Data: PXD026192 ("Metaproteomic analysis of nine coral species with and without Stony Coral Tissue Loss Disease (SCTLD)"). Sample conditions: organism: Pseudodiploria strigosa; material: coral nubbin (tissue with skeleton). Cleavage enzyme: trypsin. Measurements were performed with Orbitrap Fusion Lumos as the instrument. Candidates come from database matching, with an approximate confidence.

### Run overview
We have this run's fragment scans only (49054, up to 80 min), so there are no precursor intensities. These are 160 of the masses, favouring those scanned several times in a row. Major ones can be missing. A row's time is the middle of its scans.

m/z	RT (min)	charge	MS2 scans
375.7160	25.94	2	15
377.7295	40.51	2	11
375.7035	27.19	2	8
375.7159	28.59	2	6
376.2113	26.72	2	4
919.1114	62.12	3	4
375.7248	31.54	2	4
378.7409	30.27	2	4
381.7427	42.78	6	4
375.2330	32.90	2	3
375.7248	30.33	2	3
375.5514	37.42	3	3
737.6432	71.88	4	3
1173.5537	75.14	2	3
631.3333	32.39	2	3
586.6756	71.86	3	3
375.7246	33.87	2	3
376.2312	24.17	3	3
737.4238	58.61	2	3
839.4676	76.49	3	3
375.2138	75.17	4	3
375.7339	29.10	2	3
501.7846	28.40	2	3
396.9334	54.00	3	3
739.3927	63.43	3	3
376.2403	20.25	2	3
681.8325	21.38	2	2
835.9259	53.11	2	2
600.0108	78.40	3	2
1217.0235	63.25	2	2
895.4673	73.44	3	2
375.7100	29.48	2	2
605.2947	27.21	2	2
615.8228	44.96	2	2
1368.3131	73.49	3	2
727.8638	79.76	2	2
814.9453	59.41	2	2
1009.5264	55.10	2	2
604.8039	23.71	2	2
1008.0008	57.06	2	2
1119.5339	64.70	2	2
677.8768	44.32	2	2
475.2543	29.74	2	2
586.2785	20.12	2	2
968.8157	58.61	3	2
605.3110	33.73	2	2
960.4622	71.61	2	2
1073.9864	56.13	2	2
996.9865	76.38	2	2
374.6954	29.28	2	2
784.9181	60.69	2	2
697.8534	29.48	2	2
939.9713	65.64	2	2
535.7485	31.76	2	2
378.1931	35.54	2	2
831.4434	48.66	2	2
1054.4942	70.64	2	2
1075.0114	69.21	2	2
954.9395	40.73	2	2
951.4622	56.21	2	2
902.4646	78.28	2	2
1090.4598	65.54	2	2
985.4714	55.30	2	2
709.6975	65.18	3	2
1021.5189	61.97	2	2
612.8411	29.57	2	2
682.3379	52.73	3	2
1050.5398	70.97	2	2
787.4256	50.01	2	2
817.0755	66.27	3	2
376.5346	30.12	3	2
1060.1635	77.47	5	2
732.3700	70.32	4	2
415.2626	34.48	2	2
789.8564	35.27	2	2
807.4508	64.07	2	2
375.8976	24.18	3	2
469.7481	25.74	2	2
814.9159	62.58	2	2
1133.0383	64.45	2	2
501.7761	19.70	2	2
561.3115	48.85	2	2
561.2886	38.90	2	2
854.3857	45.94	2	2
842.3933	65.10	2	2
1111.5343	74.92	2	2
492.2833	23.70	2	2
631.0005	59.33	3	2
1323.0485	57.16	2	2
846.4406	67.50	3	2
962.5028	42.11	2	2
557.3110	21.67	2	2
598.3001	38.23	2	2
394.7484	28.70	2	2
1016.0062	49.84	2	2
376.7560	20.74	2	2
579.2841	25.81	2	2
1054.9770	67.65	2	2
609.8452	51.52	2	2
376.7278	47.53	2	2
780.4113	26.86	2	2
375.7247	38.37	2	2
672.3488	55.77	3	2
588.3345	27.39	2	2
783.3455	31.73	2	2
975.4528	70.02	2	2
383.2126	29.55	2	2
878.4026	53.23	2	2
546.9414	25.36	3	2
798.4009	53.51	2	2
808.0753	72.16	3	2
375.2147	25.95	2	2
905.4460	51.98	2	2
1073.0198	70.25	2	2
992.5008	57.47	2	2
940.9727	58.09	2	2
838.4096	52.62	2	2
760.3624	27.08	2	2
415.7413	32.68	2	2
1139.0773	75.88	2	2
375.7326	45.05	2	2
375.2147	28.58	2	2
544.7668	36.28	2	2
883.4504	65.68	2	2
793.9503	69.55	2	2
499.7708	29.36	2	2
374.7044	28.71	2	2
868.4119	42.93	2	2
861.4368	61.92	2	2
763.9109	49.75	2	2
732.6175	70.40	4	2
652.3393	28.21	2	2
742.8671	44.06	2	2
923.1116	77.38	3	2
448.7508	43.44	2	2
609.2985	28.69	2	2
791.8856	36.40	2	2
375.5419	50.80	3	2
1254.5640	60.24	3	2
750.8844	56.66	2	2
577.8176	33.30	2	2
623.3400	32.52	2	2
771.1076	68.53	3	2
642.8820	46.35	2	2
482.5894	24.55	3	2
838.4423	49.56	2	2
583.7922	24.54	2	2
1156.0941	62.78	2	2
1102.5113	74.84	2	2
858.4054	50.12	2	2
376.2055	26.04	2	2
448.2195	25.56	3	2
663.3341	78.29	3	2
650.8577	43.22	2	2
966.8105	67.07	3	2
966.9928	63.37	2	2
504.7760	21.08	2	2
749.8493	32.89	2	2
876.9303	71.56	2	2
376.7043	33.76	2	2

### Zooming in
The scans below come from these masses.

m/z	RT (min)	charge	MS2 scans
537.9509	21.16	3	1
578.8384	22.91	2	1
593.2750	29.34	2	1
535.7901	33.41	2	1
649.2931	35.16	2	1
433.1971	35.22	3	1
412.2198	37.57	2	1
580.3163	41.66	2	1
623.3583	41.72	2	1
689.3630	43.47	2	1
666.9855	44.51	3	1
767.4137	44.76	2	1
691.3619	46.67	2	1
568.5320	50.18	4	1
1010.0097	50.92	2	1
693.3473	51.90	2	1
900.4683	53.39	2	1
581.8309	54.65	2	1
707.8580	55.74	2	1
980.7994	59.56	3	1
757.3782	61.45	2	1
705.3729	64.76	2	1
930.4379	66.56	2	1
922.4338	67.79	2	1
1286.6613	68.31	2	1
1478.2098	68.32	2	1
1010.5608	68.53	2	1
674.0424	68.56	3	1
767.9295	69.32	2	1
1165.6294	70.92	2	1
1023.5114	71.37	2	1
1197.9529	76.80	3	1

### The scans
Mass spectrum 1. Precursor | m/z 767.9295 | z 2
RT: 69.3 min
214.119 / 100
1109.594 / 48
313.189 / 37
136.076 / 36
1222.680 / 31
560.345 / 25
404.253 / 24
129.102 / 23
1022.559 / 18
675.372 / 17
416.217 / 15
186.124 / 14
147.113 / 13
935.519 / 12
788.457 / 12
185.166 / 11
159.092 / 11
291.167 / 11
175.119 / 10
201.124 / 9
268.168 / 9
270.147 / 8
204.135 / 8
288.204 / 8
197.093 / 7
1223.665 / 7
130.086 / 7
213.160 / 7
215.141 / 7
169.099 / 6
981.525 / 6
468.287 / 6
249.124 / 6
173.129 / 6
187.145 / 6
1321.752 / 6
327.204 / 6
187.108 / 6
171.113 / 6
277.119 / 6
Annotation: 129.102 y1-H2O, 130.086 y1-NH3, 147.113 y1, 171.113 internal LG, 173.129 internal LS-CO, 185.166 internal VL-CO, 186.124 a2, 197.093 b2-NH3, 201.124 internal LS, 213.160 internal VL, 214.119 b2, 291.167 y3, 313.189 b3, 327.204 internal NVL, 404.253 y4, 560.345 y6, 675.372 y7, 788.457 y8, 935.519 y9, 1022.559 y10, 1109.594 y11, 1222.680 y12, 1321.752 y13
Best hit: VNVLSSFIDGVLGSK
Confidence: 98%

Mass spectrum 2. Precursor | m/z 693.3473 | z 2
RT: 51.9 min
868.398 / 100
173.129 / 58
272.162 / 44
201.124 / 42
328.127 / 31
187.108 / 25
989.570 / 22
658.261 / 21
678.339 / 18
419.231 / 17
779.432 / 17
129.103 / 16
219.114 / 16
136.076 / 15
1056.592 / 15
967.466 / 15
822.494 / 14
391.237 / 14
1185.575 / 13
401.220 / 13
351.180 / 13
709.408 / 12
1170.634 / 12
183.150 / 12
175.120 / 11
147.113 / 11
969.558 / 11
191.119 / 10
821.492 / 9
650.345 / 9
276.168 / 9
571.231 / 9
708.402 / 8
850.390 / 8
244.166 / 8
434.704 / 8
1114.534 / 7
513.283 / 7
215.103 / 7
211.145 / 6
Annotation: 173.129 a2, 183.150 internal PI-CO, 191.119 internal AF-CO, 201.124 b2, 211.145 internal PI, 219.114 internal AF, 244.166 a3, 272.162 b3, 328.127 y3, 391.237 a4, 401.220 b4-H2O, 419.231 b4, 434.704 y8^2, 571.231 y5, 658.261 y6, 678.339 internal PISGWH, 850.390 y8-H2O, 868.398 y8, 967.466 y9, 1114.534 y10, 1185.575 y11
Best hit: TVAFVPISGWHGD
Confidence: 99%

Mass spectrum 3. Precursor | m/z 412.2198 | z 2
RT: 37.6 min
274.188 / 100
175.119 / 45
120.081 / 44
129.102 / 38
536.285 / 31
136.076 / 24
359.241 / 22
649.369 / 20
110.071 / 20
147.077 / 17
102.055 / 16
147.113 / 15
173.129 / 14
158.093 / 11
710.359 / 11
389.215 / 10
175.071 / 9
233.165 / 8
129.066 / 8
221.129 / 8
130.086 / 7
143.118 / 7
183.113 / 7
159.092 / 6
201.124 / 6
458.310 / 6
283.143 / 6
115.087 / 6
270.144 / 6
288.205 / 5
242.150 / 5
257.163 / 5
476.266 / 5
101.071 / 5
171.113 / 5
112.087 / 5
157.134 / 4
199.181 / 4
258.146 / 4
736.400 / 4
Annotation: 112.087 immonium R-NH3, 120.081 immonium F, 147.077 a2, 158.093 y1-NH3, 173.129 internal SI-CO, 175.071 b2, 175.119 y1, 183.113 internal SI-H2O, 201.124 internal SI, 257.163 y2-NH3, 270.144 b3-H2O, 274.188 y2, 389.215 y3, 536.285 y4, 649.369 y5, 736.400 y6
Best hit: SSIFDVR
Confidence: 98%

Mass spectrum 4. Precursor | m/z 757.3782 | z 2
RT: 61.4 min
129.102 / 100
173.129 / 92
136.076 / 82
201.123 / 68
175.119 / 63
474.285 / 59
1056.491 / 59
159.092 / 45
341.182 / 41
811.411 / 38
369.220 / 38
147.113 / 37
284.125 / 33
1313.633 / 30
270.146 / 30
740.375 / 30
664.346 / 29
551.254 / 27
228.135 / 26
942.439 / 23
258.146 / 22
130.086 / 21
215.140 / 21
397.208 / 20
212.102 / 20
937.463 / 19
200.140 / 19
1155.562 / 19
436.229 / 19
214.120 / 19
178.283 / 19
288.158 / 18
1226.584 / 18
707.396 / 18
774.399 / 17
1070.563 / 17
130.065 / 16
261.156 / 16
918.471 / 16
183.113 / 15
Annotation: 129.102 y1-H2O, 130.086 y1-NH3, 147.113 y1, 173.129 a2, 183.113 b2-H2O, 200.140 y2-H2O, 201.123 b2, 214.120 internal VN, 258.146 internal SAV, 270.146 b3-H2O, 288.158 b3, 341.182 b4-H2O, 397.208 y7-H2O^2, 436.229 y4, 551.254 y5, 664.346 y6, 811.411 y7, 942.439 y8, 1056.491 y9, 1155.562 y10, 1226.584 y11, 1313.633 y12
Best hit: SLSAVNMFLDSMAK
Confidence: 99%

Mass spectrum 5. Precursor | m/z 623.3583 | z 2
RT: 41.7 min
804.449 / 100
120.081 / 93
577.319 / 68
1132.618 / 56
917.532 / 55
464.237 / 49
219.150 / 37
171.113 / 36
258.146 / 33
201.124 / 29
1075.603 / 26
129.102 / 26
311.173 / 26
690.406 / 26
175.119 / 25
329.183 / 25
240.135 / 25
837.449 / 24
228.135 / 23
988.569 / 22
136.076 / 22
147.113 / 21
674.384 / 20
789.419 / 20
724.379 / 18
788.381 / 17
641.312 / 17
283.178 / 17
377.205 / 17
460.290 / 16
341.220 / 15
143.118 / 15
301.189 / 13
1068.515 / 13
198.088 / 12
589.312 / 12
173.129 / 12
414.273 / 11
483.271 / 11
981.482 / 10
Annotation: 129.102 y1-H2O, 143.118 a2, 147.113 y1, 171.113 b2, 173.129 internal LS-CO, 201.124 internal LS, 228.135 internal IN, 240.135 b3-H2O, 258.146 b3, 301.189 a4, 311.173 b4-H2O, 329.183 b4, 341.220 internal INI, 377.205 y3, 464.237 y4, 577.319 y5, 690.406 y6, 804.449 y7, 917.532 y8, 988.569 y9, 1075.603 y10, 1132.618 y11
Best hit: LGSAINILSTEK
Confidence: 99%

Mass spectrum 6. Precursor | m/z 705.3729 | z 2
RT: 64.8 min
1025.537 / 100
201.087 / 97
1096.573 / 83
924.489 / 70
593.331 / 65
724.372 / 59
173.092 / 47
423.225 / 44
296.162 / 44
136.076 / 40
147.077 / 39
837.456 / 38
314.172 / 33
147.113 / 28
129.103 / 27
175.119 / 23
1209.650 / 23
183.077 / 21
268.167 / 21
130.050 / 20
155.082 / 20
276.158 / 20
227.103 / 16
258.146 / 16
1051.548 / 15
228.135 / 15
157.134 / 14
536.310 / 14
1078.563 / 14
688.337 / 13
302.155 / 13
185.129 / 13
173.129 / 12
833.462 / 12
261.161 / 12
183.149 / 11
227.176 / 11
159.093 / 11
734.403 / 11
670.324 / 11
Annotation: 129.103 y1-H2O, 147.113 y1, 157.134 internal AL-CO, 173.092 a2, 183.077 b2-H2O, 185.129 internal AL, 201.087 b2, 258.146 y2-H2O, 261.161 internal IF, 276.158 y2, 296.162 b3-H2O, 302.155 internal LMG, 314.172 b3, 423.225 y3, 536.310 y4, 593.331 y5, 724.372 y6, 837.456 y7, 924.489 y8, 1025.537 y9, 1078.563 y10-H2O, 1096.573 y10, 1209.650 y11
Best hit: EALATSLMGIFEK
Confidence: 99%

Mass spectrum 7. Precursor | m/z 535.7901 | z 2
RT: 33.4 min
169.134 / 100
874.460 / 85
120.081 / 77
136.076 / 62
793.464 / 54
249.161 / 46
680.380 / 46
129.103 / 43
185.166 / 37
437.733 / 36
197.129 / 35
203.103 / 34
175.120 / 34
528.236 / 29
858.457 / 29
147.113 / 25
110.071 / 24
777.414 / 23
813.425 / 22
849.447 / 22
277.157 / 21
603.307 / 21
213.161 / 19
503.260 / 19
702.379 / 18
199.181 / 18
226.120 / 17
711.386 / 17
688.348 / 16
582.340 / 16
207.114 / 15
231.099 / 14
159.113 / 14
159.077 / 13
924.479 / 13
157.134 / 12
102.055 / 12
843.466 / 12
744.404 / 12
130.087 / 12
Annotation: 129.103 y1-H2O, 130.087 y1-NH3, 147.113 y1, 169.134 a2, 197.129 b2, 437.733 y8^2, 528.236 internal PSDID, 777.414 y7, 874.460 y8, 924.479 b9
Best hit: PVPSDIDISK
Confidence: 55%

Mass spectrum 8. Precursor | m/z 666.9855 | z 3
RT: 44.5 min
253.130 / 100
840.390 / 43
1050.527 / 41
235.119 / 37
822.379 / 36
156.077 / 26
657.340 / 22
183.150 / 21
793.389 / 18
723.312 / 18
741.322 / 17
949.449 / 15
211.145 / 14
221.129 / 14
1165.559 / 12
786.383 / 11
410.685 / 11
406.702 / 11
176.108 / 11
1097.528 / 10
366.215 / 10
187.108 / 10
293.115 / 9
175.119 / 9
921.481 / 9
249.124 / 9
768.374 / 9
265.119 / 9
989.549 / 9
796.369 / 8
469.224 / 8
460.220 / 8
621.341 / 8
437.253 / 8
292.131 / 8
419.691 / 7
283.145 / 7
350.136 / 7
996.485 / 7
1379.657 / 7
Annotation: 796.369 y6
Best hit: QDEPIDLFMIEIMEM[Oxidation]K selected as M+1
Confidence: 20%
Next best: QDEPIDLFMIEIM[Oxidation]EMK selected as M+1 (confidence 20%); MSLQWQFQADTRAEMR selected as M+1 (confidence 15%)

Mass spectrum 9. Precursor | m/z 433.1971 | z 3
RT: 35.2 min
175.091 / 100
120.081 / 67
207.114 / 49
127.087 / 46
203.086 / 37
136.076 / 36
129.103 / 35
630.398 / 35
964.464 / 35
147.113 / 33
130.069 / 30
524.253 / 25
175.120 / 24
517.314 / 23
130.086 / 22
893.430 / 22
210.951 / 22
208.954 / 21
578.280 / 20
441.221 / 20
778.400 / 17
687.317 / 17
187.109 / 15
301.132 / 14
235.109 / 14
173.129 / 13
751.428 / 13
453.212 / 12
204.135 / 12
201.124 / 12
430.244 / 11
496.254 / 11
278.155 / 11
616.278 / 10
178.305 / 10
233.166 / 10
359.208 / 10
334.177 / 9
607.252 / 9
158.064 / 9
Annotation: 129.103 y1-H2O, 130.086 y1-NH3, 136.076 immonium Y, 147.113 y1, 175.091 a2, 203.086 b2, 278.155 y2, 441.221 y3, 453.212 internal DSLH, 578.280 y4, 778.400 y6, 893.430 y7, 964.464 y8
Best hit: MAMADSLHYMK
Confidence: 99%

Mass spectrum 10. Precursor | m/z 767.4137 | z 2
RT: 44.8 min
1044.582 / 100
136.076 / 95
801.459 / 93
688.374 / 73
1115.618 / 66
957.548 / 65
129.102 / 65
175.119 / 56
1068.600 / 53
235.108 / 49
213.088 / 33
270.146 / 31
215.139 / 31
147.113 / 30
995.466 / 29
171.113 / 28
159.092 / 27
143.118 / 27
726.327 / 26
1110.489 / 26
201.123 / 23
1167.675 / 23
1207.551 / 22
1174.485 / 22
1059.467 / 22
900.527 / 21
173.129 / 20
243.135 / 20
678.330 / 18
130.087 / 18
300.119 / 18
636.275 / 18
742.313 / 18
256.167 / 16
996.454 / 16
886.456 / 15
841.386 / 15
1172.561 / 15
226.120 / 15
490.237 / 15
Annotation: 143.118 internal IG-CO, 171.113 internal IG, 173.129 a2, 175.119 y1, 201.123 b2, 215.139 internal TL, 270.146 b3-H2O, 490.237 b5, 688.374 y6, 801.459 y7, 900.527 y8, 957.548 y9, 1044.582 y10, 1115.618 y11
Best hit: LSSMASGVIGTLQNR
Confidence: 90%

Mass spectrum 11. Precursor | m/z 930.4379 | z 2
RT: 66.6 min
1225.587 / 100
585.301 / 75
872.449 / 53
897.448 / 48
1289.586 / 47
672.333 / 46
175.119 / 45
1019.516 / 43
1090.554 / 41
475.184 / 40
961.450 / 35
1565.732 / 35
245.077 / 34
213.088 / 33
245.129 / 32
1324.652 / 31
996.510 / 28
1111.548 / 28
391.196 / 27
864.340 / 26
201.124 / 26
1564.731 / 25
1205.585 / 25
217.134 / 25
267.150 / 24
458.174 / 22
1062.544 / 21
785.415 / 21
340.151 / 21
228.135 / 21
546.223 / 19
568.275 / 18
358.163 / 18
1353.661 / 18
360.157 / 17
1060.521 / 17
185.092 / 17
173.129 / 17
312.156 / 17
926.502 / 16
Annotation: 175.119 y1, 245.077 b2, 340.151 b3-H2O, 358.163 b3, 391.196 y3, 897.448 y7-CH4SO, 961.450 y7, 1060.521 y8, 1111.548 y9-CH4SO, 1225.587 y10-CH4SO, 1289.586 y10, 1324.652 y11-CH4SO
Best hit: EDLNVNDVFM[Oxidation]YLSER
Confidence: 90%

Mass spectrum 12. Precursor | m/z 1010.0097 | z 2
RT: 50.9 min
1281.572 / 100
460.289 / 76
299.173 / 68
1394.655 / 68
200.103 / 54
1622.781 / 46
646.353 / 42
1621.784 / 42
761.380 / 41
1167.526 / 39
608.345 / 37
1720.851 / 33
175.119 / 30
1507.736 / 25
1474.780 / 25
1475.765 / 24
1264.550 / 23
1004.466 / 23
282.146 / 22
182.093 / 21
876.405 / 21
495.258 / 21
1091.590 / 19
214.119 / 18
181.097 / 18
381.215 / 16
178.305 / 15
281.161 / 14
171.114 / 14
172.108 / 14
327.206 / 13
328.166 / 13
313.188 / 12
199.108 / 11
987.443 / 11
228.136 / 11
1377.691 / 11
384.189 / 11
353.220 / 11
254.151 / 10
Annotation: 171.114 internal AV, 172.108 a2, 175.119 y1, 182.093 b2-H2O, 200.103 b2, 214.119 internal VN, 228.136 internal NL, 281.161 b3-H2O, 282.146 b3-NH3, 299.173 b3, 313.188 internal VVN, 327.206 internal VNL, 381.215 b4-NH3, 460.289 y4, 495.258 b5-NH3, 608.345 b6-NH3, 646.353 y6, 761.380 y7, 876.405 y8, 987.443 y9-NH3, 1004.466 y9, 1167.526 y10, 1264.550 y11-NH3, 1281.572 y11, 1394.655 y12, 1507.736 y13, 1621.784 y14, 1622.781 y14 13C, 1720.851 y15
Best hit: QAVVNLINYQDDADLATR
Confidence: 99%

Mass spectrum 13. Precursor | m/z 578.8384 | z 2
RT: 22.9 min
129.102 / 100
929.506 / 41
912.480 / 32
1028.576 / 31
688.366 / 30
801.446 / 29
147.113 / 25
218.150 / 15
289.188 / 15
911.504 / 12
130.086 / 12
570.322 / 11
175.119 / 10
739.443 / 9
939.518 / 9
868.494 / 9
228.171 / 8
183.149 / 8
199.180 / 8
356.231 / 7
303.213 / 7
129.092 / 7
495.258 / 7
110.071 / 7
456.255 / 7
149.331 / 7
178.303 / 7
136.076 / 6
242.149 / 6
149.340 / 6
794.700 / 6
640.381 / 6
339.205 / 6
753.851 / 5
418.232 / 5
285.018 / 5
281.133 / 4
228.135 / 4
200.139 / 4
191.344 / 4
Annotation: 129.102 y1-H2O, 130.086 y1-NH3, 147.113 y1, 200.139 y2-H2O, 218.150 y2, 228.135 internal VQ, 228.171 b2, 242.149 internal QL, 289.188 y3, 339.205 b3-NH3, 356.231 b3, 418.232 y4, 456.255 y9-H2O^2, 570.322 parent-NH3^2, 640.381 b6, 688.366 y7, 739.443 b7, 801.446 y8, 868.494 b8, 911.504 y9-H2O, 912.480 y9-NH3, 929.506 y9, 939.518 b9, 1028.576 y10
Best hit: KVQLGNVEAAK
Confidence: 99%

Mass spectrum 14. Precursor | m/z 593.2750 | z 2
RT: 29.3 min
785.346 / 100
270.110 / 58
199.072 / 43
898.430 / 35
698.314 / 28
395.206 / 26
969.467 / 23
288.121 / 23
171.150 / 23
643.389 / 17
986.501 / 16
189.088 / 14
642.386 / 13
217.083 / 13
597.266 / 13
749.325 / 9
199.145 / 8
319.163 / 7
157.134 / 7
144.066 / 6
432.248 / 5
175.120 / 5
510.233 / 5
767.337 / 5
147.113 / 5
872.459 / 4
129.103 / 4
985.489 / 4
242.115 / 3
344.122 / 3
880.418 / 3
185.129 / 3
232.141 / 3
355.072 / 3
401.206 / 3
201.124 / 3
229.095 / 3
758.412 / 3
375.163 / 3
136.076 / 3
Annotation: 136.076 immonium Y, 157.134 internal AL-CO, 175.120 y1, 185.129 internal AL, 189.088 a2, 199.072 b2-H2O, 201.124 internal LS, 217.083 b2, 232.141 y2, 270.110 b3-H2O, 288.121 b3, 395.206 y3, 401.206 b4, 510.233 y4, 597.266 y5, 698.314 y6, 767.337 y7-H2O, 785.346 y7, 880.418 y8-H2O, 898.430 y8, 969.467 y9
Best hit: DTALSTSDYGR
Confidence: 99%

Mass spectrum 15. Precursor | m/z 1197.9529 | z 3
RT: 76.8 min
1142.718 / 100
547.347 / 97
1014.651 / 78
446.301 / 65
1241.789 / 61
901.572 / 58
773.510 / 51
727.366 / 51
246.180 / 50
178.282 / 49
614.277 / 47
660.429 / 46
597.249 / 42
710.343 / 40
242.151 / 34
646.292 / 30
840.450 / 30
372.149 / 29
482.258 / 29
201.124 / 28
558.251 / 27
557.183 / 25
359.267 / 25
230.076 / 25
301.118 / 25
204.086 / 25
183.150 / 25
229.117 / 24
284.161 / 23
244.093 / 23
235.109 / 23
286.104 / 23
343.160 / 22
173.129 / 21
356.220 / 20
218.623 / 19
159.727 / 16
Annotation: 201.124 a2, 229.117 b2, 230.076 internal DN, 235.109 internal SF, 242.151 internal QL, 244.093 internal QD, 246.180 y2, 343.160 b3, 356.220 internal ELL, 359.267 y3, 372.149 internal DNAA, 446.301 y4, 547.347 y5, 597.249 b6-NH3, 614.277 b6, 660.429 y6, 710.343 b7-NH3, 727.366 b7, 773.510 y7, 840.450 b8, 901.572 y8, 1014.651 y9, 1142.718 y10, 1241.789 y11
Best hit: IDNAAELLESFLEGFQDENSQVQLQLLTSIVK
Confidence: 90%

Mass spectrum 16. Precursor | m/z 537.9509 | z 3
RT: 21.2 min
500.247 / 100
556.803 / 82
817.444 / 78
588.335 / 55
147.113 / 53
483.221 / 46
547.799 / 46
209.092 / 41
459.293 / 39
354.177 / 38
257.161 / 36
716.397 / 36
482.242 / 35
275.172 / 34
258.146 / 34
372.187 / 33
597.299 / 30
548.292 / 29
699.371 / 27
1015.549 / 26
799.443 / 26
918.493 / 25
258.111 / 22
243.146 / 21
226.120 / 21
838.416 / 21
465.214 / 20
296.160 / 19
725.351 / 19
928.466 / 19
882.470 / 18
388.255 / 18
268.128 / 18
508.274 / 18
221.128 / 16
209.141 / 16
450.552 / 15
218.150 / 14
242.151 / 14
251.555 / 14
Annotation: 147.113 y1, 226.120 b2-NH3, 242.151 internal IQ, 243.146 b2, 257.161 y2-H2O, 258.111 internal EQ, 258.146 y2-NH3, 275.172 y2, 296.160 internal PPT, 354.177 b3-H2O, 372.187 b3, 388.255 y3, 459.293 y4, 482.242 b4-H2O, 483.221 b4-NH3, 500.247 b4, 508.274 y9^2, 547.799 y10-H2O^2, 548.292 y10-NH3^2, 556.803 y10^2, 588.335 y5, 597.299 b5, 699.371 y6-NH3, 716.397 y6, 817.444 y7, 918.493 y8, 1015.549 y9
Best hit: NKEQPPTTQEAIQK
Confidence: 99%

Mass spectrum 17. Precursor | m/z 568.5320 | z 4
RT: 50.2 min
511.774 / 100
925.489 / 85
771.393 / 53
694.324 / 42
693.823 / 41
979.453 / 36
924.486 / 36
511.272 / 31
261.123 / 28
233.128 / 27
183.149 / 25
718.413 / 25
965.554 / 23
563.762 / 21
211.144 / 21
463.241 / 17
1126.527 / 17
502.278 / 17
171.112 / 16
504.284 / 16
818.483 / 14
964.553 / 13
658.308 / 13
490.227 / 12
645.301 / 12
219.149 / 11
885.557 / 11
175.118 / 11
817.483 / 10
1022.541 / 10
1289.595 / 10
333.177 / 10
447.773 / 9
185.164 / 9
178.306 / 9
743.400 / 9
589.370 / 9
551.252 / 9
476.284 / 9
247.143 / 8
Annotation: 171.112 b2, 333.177 y3, 490.227 y8^2, 563.762 y9^2, 645.301 y10^2, 658.308 b6, 693.823 y11^2, 694.324 y11^2 13C, 743.400 a7, 771.393 b7, 979.453 y8, 1126.527 y9, 1289.595 y10
Best hit: GLDDKELLPYFPYRDDGEK selected as M+1
Confidence: 90%

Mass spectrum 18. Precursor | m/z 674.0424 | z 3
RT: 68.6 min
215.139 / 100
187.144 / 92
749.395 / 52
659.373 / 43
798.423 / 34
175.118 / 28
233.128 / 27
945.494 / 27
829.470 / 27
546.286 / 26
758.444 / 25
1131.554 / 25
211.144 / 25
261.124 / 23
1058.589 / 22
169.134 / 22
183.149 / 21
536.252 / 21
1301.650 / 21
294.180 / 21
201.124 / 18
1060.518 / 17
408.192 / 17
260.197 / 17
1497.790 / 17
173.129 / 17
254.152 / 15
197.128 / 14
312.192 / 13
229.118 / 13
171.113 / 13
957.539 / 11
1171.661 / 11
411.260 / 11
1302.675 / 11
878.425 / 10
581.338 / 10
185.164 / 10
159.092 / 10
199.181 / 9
Annotation: 171.113 internal AV, 187.144 a2, 197.128 b2-H2O, 201.124 internal DL-CO, 215.139 b2, 229.118 internal DL, 233.128 internal PY-CO, 260.197 y2, 261.124 internal PY, 408.192 internal PYF, 411.260 b4, 536.252 internal PYFQ, 546.286 y5, 659.373 y6, 758.444 y7, 829.470 y8, 945.494 b8-NH3, 957.539 y9, 1058.589 y10, 1171.661 y11
Best hit: TLVPYFQLTQAVLNGDLK
Confidence: 98%

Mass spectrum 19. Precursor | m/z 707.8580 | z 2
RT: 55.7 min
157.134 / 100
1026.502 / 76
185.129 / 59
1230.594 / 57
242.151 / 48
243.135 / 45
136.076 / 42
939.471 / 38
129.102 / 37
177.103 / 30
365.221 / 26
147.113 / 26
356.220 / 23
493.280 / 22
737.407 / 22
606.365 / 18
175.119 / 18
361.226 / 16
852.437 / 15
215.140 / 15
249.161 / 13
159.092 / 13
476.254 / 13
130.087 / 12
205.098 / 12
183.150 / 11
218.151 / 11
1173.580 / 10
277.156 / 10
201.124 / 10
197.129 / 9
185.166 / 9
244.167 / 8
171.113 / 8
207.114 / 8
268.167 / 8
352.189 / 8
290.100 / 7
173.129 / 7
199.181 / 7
Annotation: 129.102 y1-H2O, 130.087 y1-NH3, 147.113 y1, 157.134 a2, 171.113 internal LG, 177.103 internal GF-CO, 185.129 b2, 201.124 y2-NH3, 205.098 internal GF, 218.151 y2, 242.151 b3, 290.100 internal SSD, 365.221 y3, 476.254 b5, 493.280 y4, 606.365 y5, 737.407 y6, 852.437 y7, 939.471 y8, 1026.502 y9, 1173.580 y10, 1230.594 y11
Best hit: ALGFSSDMLQFAK
Confidence: 99%

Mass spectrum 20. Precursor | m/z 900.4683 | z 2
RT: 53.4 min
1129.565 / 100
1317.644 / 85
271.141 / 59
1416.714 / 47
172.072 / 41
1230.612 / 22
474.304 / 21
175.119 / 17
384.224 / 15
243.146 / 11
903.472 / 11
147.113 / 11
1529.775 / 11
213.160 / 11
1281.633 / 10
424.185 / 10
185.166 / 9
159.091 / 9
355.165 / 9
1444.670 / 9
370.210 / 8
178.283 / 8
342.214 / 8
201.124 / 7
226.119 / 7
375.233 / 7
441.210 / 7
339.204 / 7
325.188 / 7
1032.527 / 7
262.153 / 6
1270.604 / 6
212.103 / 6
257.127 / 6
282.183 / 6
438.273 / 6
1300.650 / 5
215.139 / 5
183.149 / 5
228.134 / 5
Annotation: 159.091 immonium W, 172.072 b2, 175.119 y1, 185.166 internal VI-CO, 201.124 internal LS, 213.160 internal VI, 243.146 a3, 262.153 y2, 271.141 b3, 375.233 y3, 384.224 b4, 474.304 y4, 903.472 y7, 1129.565 y9, 1230.612 y10, 1317.644 y11, 1416.714 y12
Best hit: GNVIVSTPEQWDVLSR
Confidence: 99%

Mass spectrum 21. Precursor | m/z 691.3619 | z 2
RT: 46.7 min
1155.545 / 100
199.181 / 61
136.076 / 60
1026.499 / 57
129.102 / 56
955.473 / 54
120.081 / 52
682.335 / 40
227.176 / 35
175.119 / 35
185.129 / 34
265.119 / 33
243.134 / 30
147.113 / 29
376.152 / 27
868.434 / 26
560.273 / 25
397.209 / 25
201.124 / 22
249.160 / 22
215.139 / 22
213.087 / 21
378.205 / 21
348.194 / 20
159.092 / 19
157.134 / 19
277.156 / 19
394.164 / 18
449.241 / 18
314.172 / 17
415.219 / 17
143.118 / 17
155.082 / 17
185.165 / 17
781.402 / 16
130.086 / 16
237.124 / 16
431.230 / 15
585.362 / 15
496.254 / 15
Annotation: 136.076 immonium Y, 159.092 immonium W, 175.119 y1, 199.181 a2, 215.139 internal LE-CO, 227.176 b2, 243.134 internal LE, 314.172 internal LEA, 496.254 y4, 682.335 y5, 781.402 y6, 868.434 y7, 955.473 y8, 1026.499 y9, 1155.545 y10
Best hit: ILEASSVWASYR
Confidence: 99%

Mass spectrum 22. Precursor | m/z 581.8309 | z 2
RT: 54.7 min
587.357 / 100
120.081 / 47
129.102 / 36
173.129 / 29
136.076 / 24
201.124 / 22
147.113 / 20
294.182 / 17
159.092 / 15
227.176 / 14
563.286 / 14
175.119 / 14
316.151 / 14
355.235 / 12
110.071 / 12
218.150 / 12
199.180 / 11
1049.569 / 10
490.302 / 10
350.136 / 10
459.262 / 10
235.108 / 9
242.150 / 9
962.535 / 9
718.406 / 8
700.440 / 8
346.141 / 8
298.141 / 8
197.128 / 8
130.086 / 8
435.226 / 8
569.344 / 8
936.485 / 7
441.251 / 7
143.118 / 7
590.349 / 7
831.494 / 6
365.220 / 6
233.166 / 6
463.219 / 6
Annotation: 120.081 immonium F, 129.102 y1-H2O, 130.086 y1-NH3, 147.113 y1, 173.129 a2, 197.128 internal PV, 201.124 b2, 294.182 y2, 298.141 b3-H2O, 316.151 b3, 350.136 internal SDF, 435.226 a4, 441.251 internal PPVF, 463.219 b4, 490.302 y4, 587.357 y5, 700.440 y6, 962.535 y8, 1049.569 y9
Best hit: LSDFIPPVFK
Confidence: 99%

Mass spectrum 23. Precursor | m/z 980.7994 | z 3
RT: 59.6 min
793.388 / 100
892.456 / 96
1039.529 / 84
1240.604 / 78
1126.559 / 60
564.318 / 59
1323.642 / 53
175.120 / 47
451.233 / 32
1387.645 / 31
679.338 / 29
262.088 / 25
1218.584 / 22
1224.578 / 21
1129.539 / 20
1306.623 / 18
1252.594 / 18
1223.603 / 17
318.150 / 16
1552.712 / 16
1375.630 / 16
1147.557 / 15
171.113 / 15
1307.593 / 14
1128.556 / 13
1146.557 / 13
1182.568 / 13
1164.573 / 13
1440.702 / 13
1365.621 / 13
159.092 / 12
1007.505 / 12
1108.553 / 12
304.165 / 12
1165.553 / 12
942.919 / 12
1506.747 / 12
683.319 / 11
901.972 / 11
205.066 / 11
Annotation: 171.113 internal GI, 175.120 y1, 262.088 internal M[Oxidation]N, 304.165 y2, 451.233 y3, 564.318 y4, 679.338 y5, 793.388 y6, 892.456 y7, 1039.529 y8, 1108.553 y9-H2O, 1126.559 y9, 1240.604 y10, 1323.642 y11-CH4SO, 1387.645 y11
Best hit: QVHPDTGISSKAMSIM[Oxidation]NSFVNDIFER selected as M+1
Confidence: 40%
Next best: QVHPDTGISSKAMSIM[Oxidation]N[Deamidated]SFVNDIFER (confidence 20%); QVHPDTGISSKAM[Oxidation]SIMNSFVNDIFER selected as M+1 (confidence 15%); Q[Deamidated]VHPDTGISSKAMSIM[Oxidation]NSFVNDIFER (confidence 10%)

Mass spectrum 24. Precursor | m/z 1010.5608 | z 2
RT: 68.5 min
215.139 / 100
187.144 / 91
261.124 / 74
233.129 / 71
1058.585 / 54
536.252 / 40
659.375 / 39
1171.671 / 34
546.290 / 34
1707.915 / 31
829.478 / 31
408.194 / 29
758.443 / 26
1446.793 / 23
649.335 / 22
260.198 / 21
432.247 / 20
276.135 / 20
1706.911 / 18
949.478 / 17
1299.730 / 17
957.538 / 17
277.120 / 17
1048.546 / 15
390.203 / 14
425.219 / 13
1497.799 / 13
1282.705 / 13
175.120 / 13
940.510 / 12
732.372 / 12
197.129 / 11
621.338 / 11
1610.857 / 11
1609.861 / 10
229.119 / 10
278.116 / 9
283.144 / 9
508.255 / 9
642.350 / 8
Same neutral mass as scan 18, at another charge and at about the same time. The peaks in common include scan 18's y2, y5, y6, y7, y8, y9, y10 and y11.
Annotation: 187.144 a2, 197.129 b2-H2O, 215.139 b2, 229.119 internal DL, 233.129 internal PY-CO, 260.198 y2, 261.124 internal PY, 276.135 internal FQ, 408.194 internal PYF, 432.247 y4, 536.252 internal PYFQ, 546.290 y5, 642.350 y6-NH3, 649.335 internal PYFQL, 659.375 y6, 758.443 y7, 829.478 y8, 940.510 y9-NH3, 957.538 y9, 1058.585 y10, 1171.671 y11, 1282.705 y12-NH3, 1299.730 y12, 1446.793 y13, 1609.861 y14, 1610.857 y14 13C, 1706.911 y15, 1707.915 y15 13C
Best hit: TLVPYFQLTQAVLNGDLK
Confidence: 99%

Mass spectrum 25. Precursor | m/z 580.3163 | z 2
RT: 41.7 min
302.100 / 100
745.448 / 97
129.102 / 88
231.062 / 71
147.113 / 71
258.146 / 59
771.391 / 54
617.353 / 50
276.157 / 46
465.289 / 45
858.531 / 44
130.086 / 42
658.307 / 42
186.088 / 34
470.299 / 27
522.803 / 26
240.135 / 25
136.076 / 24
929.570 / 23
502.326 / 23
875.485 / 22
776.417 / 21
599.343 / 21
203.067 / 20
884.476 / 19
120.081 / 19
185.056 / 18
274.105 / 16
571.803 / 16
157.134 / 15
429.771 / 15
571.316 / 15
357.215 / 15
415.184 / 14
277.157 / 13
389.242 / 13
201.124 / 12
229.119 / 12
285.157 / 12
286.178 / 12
Annotation: 129.102 y1-H2O, 130.086 y1-NH3, 147.113 y1, 201.124 internal DL-CO, 203.067 a2, 229.119 internal DL, 231.062 b2, 258.146 y2-H2O, 274.105 a3, 276.157 y2, 302.100 b3, 357.215 internal LKD, 389.242 y3, 415.184 b4, 429.771 y7^2, 465.289 y8^2, 470.299 internal LKDL, 502.326 y4, 522.803 y9^2, 571.316 parent-H2O^2, 571.803 parent-NH3^2, 599.343 y5-H2O, 617.353 y5, 658.307 b6, 745.448 y6, 771.391 b7, 858.531 y7, 884.476 b8, 929.570 y8
Best hit: DDALKDLIEK
Confidence: 99%

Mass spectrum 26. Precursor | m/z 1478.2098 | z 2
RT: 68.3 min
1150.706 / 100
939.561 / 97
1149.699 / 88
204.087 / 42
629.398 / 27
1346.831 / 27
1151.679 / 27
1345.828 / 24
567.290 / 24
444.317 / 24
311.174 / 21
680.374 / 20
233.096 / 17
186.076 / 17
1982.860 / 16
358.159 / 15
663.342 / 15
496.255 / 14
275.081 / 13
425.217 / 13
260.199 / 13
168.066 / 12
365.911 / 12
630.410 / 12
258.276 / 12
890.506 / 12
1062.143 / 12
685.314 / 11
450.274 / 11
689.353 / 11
Annotation: 233.096 b2, 260.199 y2, 311.174 internal PNV, 358.159 internal LED, 425.217 internal PNVN, 444.317 y4, 496.255 internal PNVNA, 567.290 internal PNVNAA, 629.398 y6, 685.314 b6-H2O, 939.561 y9, 1149.699 y11, 1150.706 y11 13C, 1345.828 y13, 1346.831 y13 13C
Best hit: TMLEDLGMDEDDDEPVPLPNVNAAILK selected as M+1
Confidence: 90%

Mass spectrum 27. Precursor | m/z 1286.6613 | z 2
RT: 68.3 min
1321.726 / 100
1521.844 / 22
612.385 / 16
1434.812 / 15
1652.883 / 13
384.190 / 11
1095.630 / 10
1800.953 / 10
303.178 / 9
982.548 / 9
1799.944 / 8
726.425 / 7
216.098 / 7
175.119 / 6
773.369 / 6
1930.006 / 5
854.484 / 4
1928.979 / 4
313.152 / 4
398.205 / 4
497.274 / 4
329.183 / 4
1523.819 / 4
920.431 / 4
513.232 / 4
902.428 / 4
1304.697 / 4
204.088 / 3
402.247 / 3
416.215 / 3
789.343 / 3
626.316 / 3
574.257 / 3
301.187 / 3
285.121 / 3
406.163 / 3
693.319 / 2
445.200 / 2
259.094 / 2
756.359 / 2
Annotation: 175.119 y1, 216.098 b3, 259.094 internal EE, 301.187 a4, 303.178 y2, 329.183 b4, 398.205 b5-H2O, 402.247 y3, 406.163 internal EEF, 416.215 b5, 497.274 b6-H2O, 612.385 y5, 626.316 b7-H2O, 726.425 y6, 773.369 b8, 854.484 y7, 902.428 b9-H2O, 920.431 b9, 982.548 y8, 1095.630 y9, 1304.697 y11-NH3, 1321.726 y11, 1434.812 y12, 1521.844 y13, 1652.883 y14, 1799.944 y15, 1800.953 y15 13C, 1928.979 y16
Best hit: SGALSVEEFMSLPELQQNPLVQR
Confidence: 99%

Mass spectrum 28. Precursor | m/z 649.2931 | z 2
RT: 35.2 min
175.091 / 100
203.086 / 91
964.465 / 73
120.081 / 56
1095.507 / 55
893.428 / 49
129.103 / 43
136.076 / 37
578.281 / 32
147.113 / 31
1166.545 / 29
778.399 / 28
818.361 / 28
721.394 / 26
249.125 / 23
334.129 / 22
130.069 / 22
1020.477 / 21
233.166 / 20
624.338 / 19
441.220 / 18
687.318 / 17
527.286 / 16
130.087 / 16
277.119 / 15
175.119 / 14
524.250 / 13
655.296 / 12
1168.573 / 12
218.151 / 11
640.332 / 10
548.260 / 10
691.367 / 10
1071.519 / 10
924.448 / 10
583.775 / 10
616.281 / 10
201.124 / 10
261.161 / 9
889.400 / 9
Same neutral mass as scan 9, at another charge and at about the same time. Shared peaks include that scan's b2, y1, y3, y4, y6, y7 and y8.
Annotation: 129.103 y1-H2O, 130.087 y1-NH3, 136.076 immonium Y, 147.113 y1, 175.091 a2, 201.124 internal SL, 203.086 b2, 334.129 b3, 441.220 y3, 548.260 y9^2, 578.281 y4, 583.775 y10^2, 691.367 y5, 778.399 y6, 893.428 y7, 964.465 y8, 1095.507 y9, 1166.545 y10
Best hit: MAMADSLHYMK
Confidence: 99%

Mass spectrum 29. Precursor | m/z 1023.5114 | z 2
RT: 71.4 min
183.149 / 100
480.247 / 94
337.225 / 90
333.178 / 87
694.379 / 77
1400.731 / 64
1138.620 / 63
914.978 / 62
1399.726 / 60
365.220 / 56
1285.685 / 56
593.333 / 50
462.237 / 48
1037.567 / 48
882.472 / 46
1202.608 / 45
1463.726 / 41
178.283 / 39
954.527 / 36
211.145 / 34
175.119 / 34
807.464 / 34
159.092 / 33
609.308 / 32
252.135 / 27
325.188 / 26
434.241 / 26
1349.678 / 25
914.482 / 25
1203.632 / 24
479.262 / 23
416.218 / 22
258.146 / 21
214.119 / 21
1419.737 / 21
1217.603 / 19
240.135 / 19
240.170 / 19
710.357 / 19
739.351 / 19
Annotation: 252.135 internal PGP, 258.146 y2-H2O, 325.188 internal PIN, 333.178 y3, 365.220 internal PGPI, 462.237 y4-H2O, 479.262 internal PGPIN, 480.247 y4, 593.333 y5, 694.379 y6, 807.464 y7, 882.472 y16-CH4SO^2, 914.482 y16^2, 954.527 y8, 1037.567 y9-CH4SO, 1138.620 y10-CH4SO, 1202.608 y10, 1285.685 y11-CH4SO, 1349.678 y11, 1399.726 y12-CH4SO, 1400.731 y12-CH4SO 13C, 1463.726 y12
Best hit: MSPGPINFTM[Oxidation]FLTLFGEK
Confidence: 99%

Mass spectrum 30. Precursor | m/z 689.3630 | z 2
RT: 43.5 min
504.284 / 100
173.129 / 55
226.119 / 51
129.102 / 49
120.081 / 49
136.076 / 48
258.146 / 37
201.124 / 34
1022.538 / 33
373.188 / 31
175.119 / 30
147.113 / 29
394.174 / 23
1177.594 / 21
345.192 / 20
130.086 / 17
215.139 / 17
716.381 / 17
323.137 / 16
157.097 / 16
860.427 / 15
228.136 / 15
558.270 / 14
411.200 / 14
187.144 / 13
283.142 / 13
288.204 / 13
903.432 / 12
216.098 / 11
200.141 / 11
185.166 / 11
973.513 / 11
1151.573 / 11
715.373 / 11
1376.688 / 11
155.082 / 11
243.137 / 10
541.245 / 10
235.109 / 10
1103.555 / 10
Annotation: 120.081 immonium F, 129.102 y1-H2O, 130.086 y1-NH3, 136.076 immonium Y, 147.113 y1, 173.129 a2, 201.124 b2, 258.146 b3, 860.427 y7, 973.513 y8, 1103.555 b10, 1177.594 y10
Best hit: SIGFIGHYLDQK
Confidence: 99%

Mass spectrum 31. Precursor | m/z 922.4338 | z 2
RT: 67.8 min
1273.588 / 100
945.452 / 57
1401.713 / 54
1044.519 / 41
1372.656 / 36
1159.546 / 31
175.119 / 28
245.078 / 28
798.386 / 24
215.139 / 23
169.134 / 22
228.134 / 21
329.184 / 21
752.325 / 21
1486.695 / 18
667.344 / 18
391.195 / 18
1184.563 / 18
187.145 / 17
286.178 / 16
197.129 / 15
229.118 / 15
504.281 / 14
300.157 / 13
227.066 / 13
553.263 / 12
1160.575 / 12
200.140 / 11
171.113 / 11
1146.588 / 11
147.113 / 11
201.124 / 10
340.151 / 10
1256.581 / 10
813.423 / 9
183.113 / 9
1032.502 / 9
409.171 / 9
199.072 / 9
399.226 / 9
Relative to scan 11, this peptide measures about 16.01 Da lighter. The peaks in common include scan 11's b2, y1 and y3. Moved by the same mass: that scan's y7 to 945.452, y8 to 1044.519, y10 to 1273.588.
Annotation: 175.119 y1, 183.113 internal LS-H2O, 200.140 internal LN-CO, 201.124 internal LS, 227.066 b2-H2O, 228.134 internal LN, 229.118 internal DL, 245.078 b2, 340.151 b3-H2O, 391.195 y3, 504.281 y4, 553.263 b5-H2O, 667.344 y5, 798.386 y6, 945.452 y7, 1044.519 y8, 1159.546 y9, 1273.588 y10, 1372.656 y11, 1486.695 y12
Best hit: EDLNVNDVFMYLSER
Confidence: 99%

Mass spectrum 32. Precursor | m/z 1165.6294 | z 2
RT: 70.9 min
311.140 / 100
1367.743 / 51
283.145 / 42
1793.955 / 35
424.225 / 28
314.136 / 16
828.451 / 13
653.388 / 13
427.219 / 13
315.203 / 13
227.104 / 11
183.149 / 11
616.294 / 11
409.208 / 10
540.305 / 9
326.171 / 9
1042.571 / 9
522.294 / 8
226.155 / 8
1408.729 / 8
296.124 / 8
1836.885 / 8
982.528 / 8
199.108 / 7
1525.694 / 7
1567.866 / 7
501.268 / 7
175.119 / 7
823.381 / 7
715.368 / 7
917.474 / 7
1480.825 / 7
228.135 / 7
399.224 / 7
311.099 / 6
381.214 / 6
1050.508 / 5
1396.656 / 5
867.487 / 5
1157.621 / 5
Annotation: 199.108 internal PE-CO, 226.155 internal PK, 227.104 internal PE, 283.145 a2, 296.124 internal PES-H2O, 311.140 b2, 314.136 internal PES, 315.203 y3, 326.171 internal PLD, 424.225 b3, 427.219 internal LPES, 501.268 y5, 540.305 internal PLDTL, 616.294 y6, 653.388 internal PLDTLL, 715.368 y7, 828.451 y8, 1042.571 y10, 1157.621 y11, 1367.743 y13, 1480.825 y14, 1567.866 y15, 1793.955 y17
Best hit: YFILPESLPLDTLLVDDAPKA
Confidence: 99%

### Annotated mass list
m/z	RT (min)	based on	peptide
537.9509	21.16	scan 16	NKEQPPTTQEAIQK
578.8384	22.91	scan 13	KVQLGNVEAAK
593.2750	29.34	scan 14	DTALSTSDYGR
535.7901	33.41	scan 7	PVPSDIDISK (uncertain)
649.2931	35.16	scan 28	MAMADSLHYMK
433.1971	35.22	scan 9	MAMADSLHYMK
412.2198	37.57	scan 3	SSIFDVR
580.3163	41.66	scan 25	DDALKDLIEK
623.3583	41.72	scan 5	LGSAINILSTEK
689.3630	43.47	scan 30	SIGFIGHYLDQK
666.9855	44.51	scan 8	QDEPIDLFMIEIMEM[Oxidation]K selected as M+1 (only a guess)
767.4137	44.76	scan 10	LSSMASGVIGTLQNR
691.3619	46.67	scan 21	ILEASSVWASYR
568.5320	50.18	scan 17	GLDDKELLPYFPYRDDGEK selected as M+1
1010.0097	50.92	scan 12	QAVVNLINYQDDADLATR
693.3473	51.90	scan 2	TVAFVPISGWHGD
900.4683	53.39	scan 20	GNVIVSTPEQWDVLSR
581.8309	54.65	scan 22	LSDFIPPVFK
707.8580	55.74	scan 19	ALGFSSDMLQFAK
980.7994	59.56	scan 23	QVHPDTGISSKAMSIM[Oxidation]NSFVNDIFER selected as M+1 (modification uncertain)
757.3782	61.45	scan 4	SLSAVNMFLDSMAK
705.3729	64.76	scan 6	EALATSLMGIFEK
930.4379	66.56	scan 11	EDLNVNDVFM[Oxidation]YLSER
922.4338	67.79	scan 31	EDLNVNDVFMYLSER
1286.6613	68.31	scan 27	SGALSVEEFMSLPELQQNPLVQR
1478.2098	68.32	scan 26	TMLEDLGMDEDDDEPVPLPNVNAAILK selected as M+1
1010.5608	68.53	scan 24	TLVPYFQLTQAVLNGDLK
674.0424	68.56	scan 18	TLVPYFQLTQAVLNGDLK
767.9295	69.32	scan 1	VNVLSSFIDGVLGSK
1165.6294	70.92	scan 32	YFILPESLPLDTLLVDDAPKA
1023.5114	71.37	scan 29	MSPGPINFTM[Oxidation]FLTLFGEK
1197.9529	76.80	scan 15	IDNAAELLESFLEGFQDENSQVQLQLLTSIVK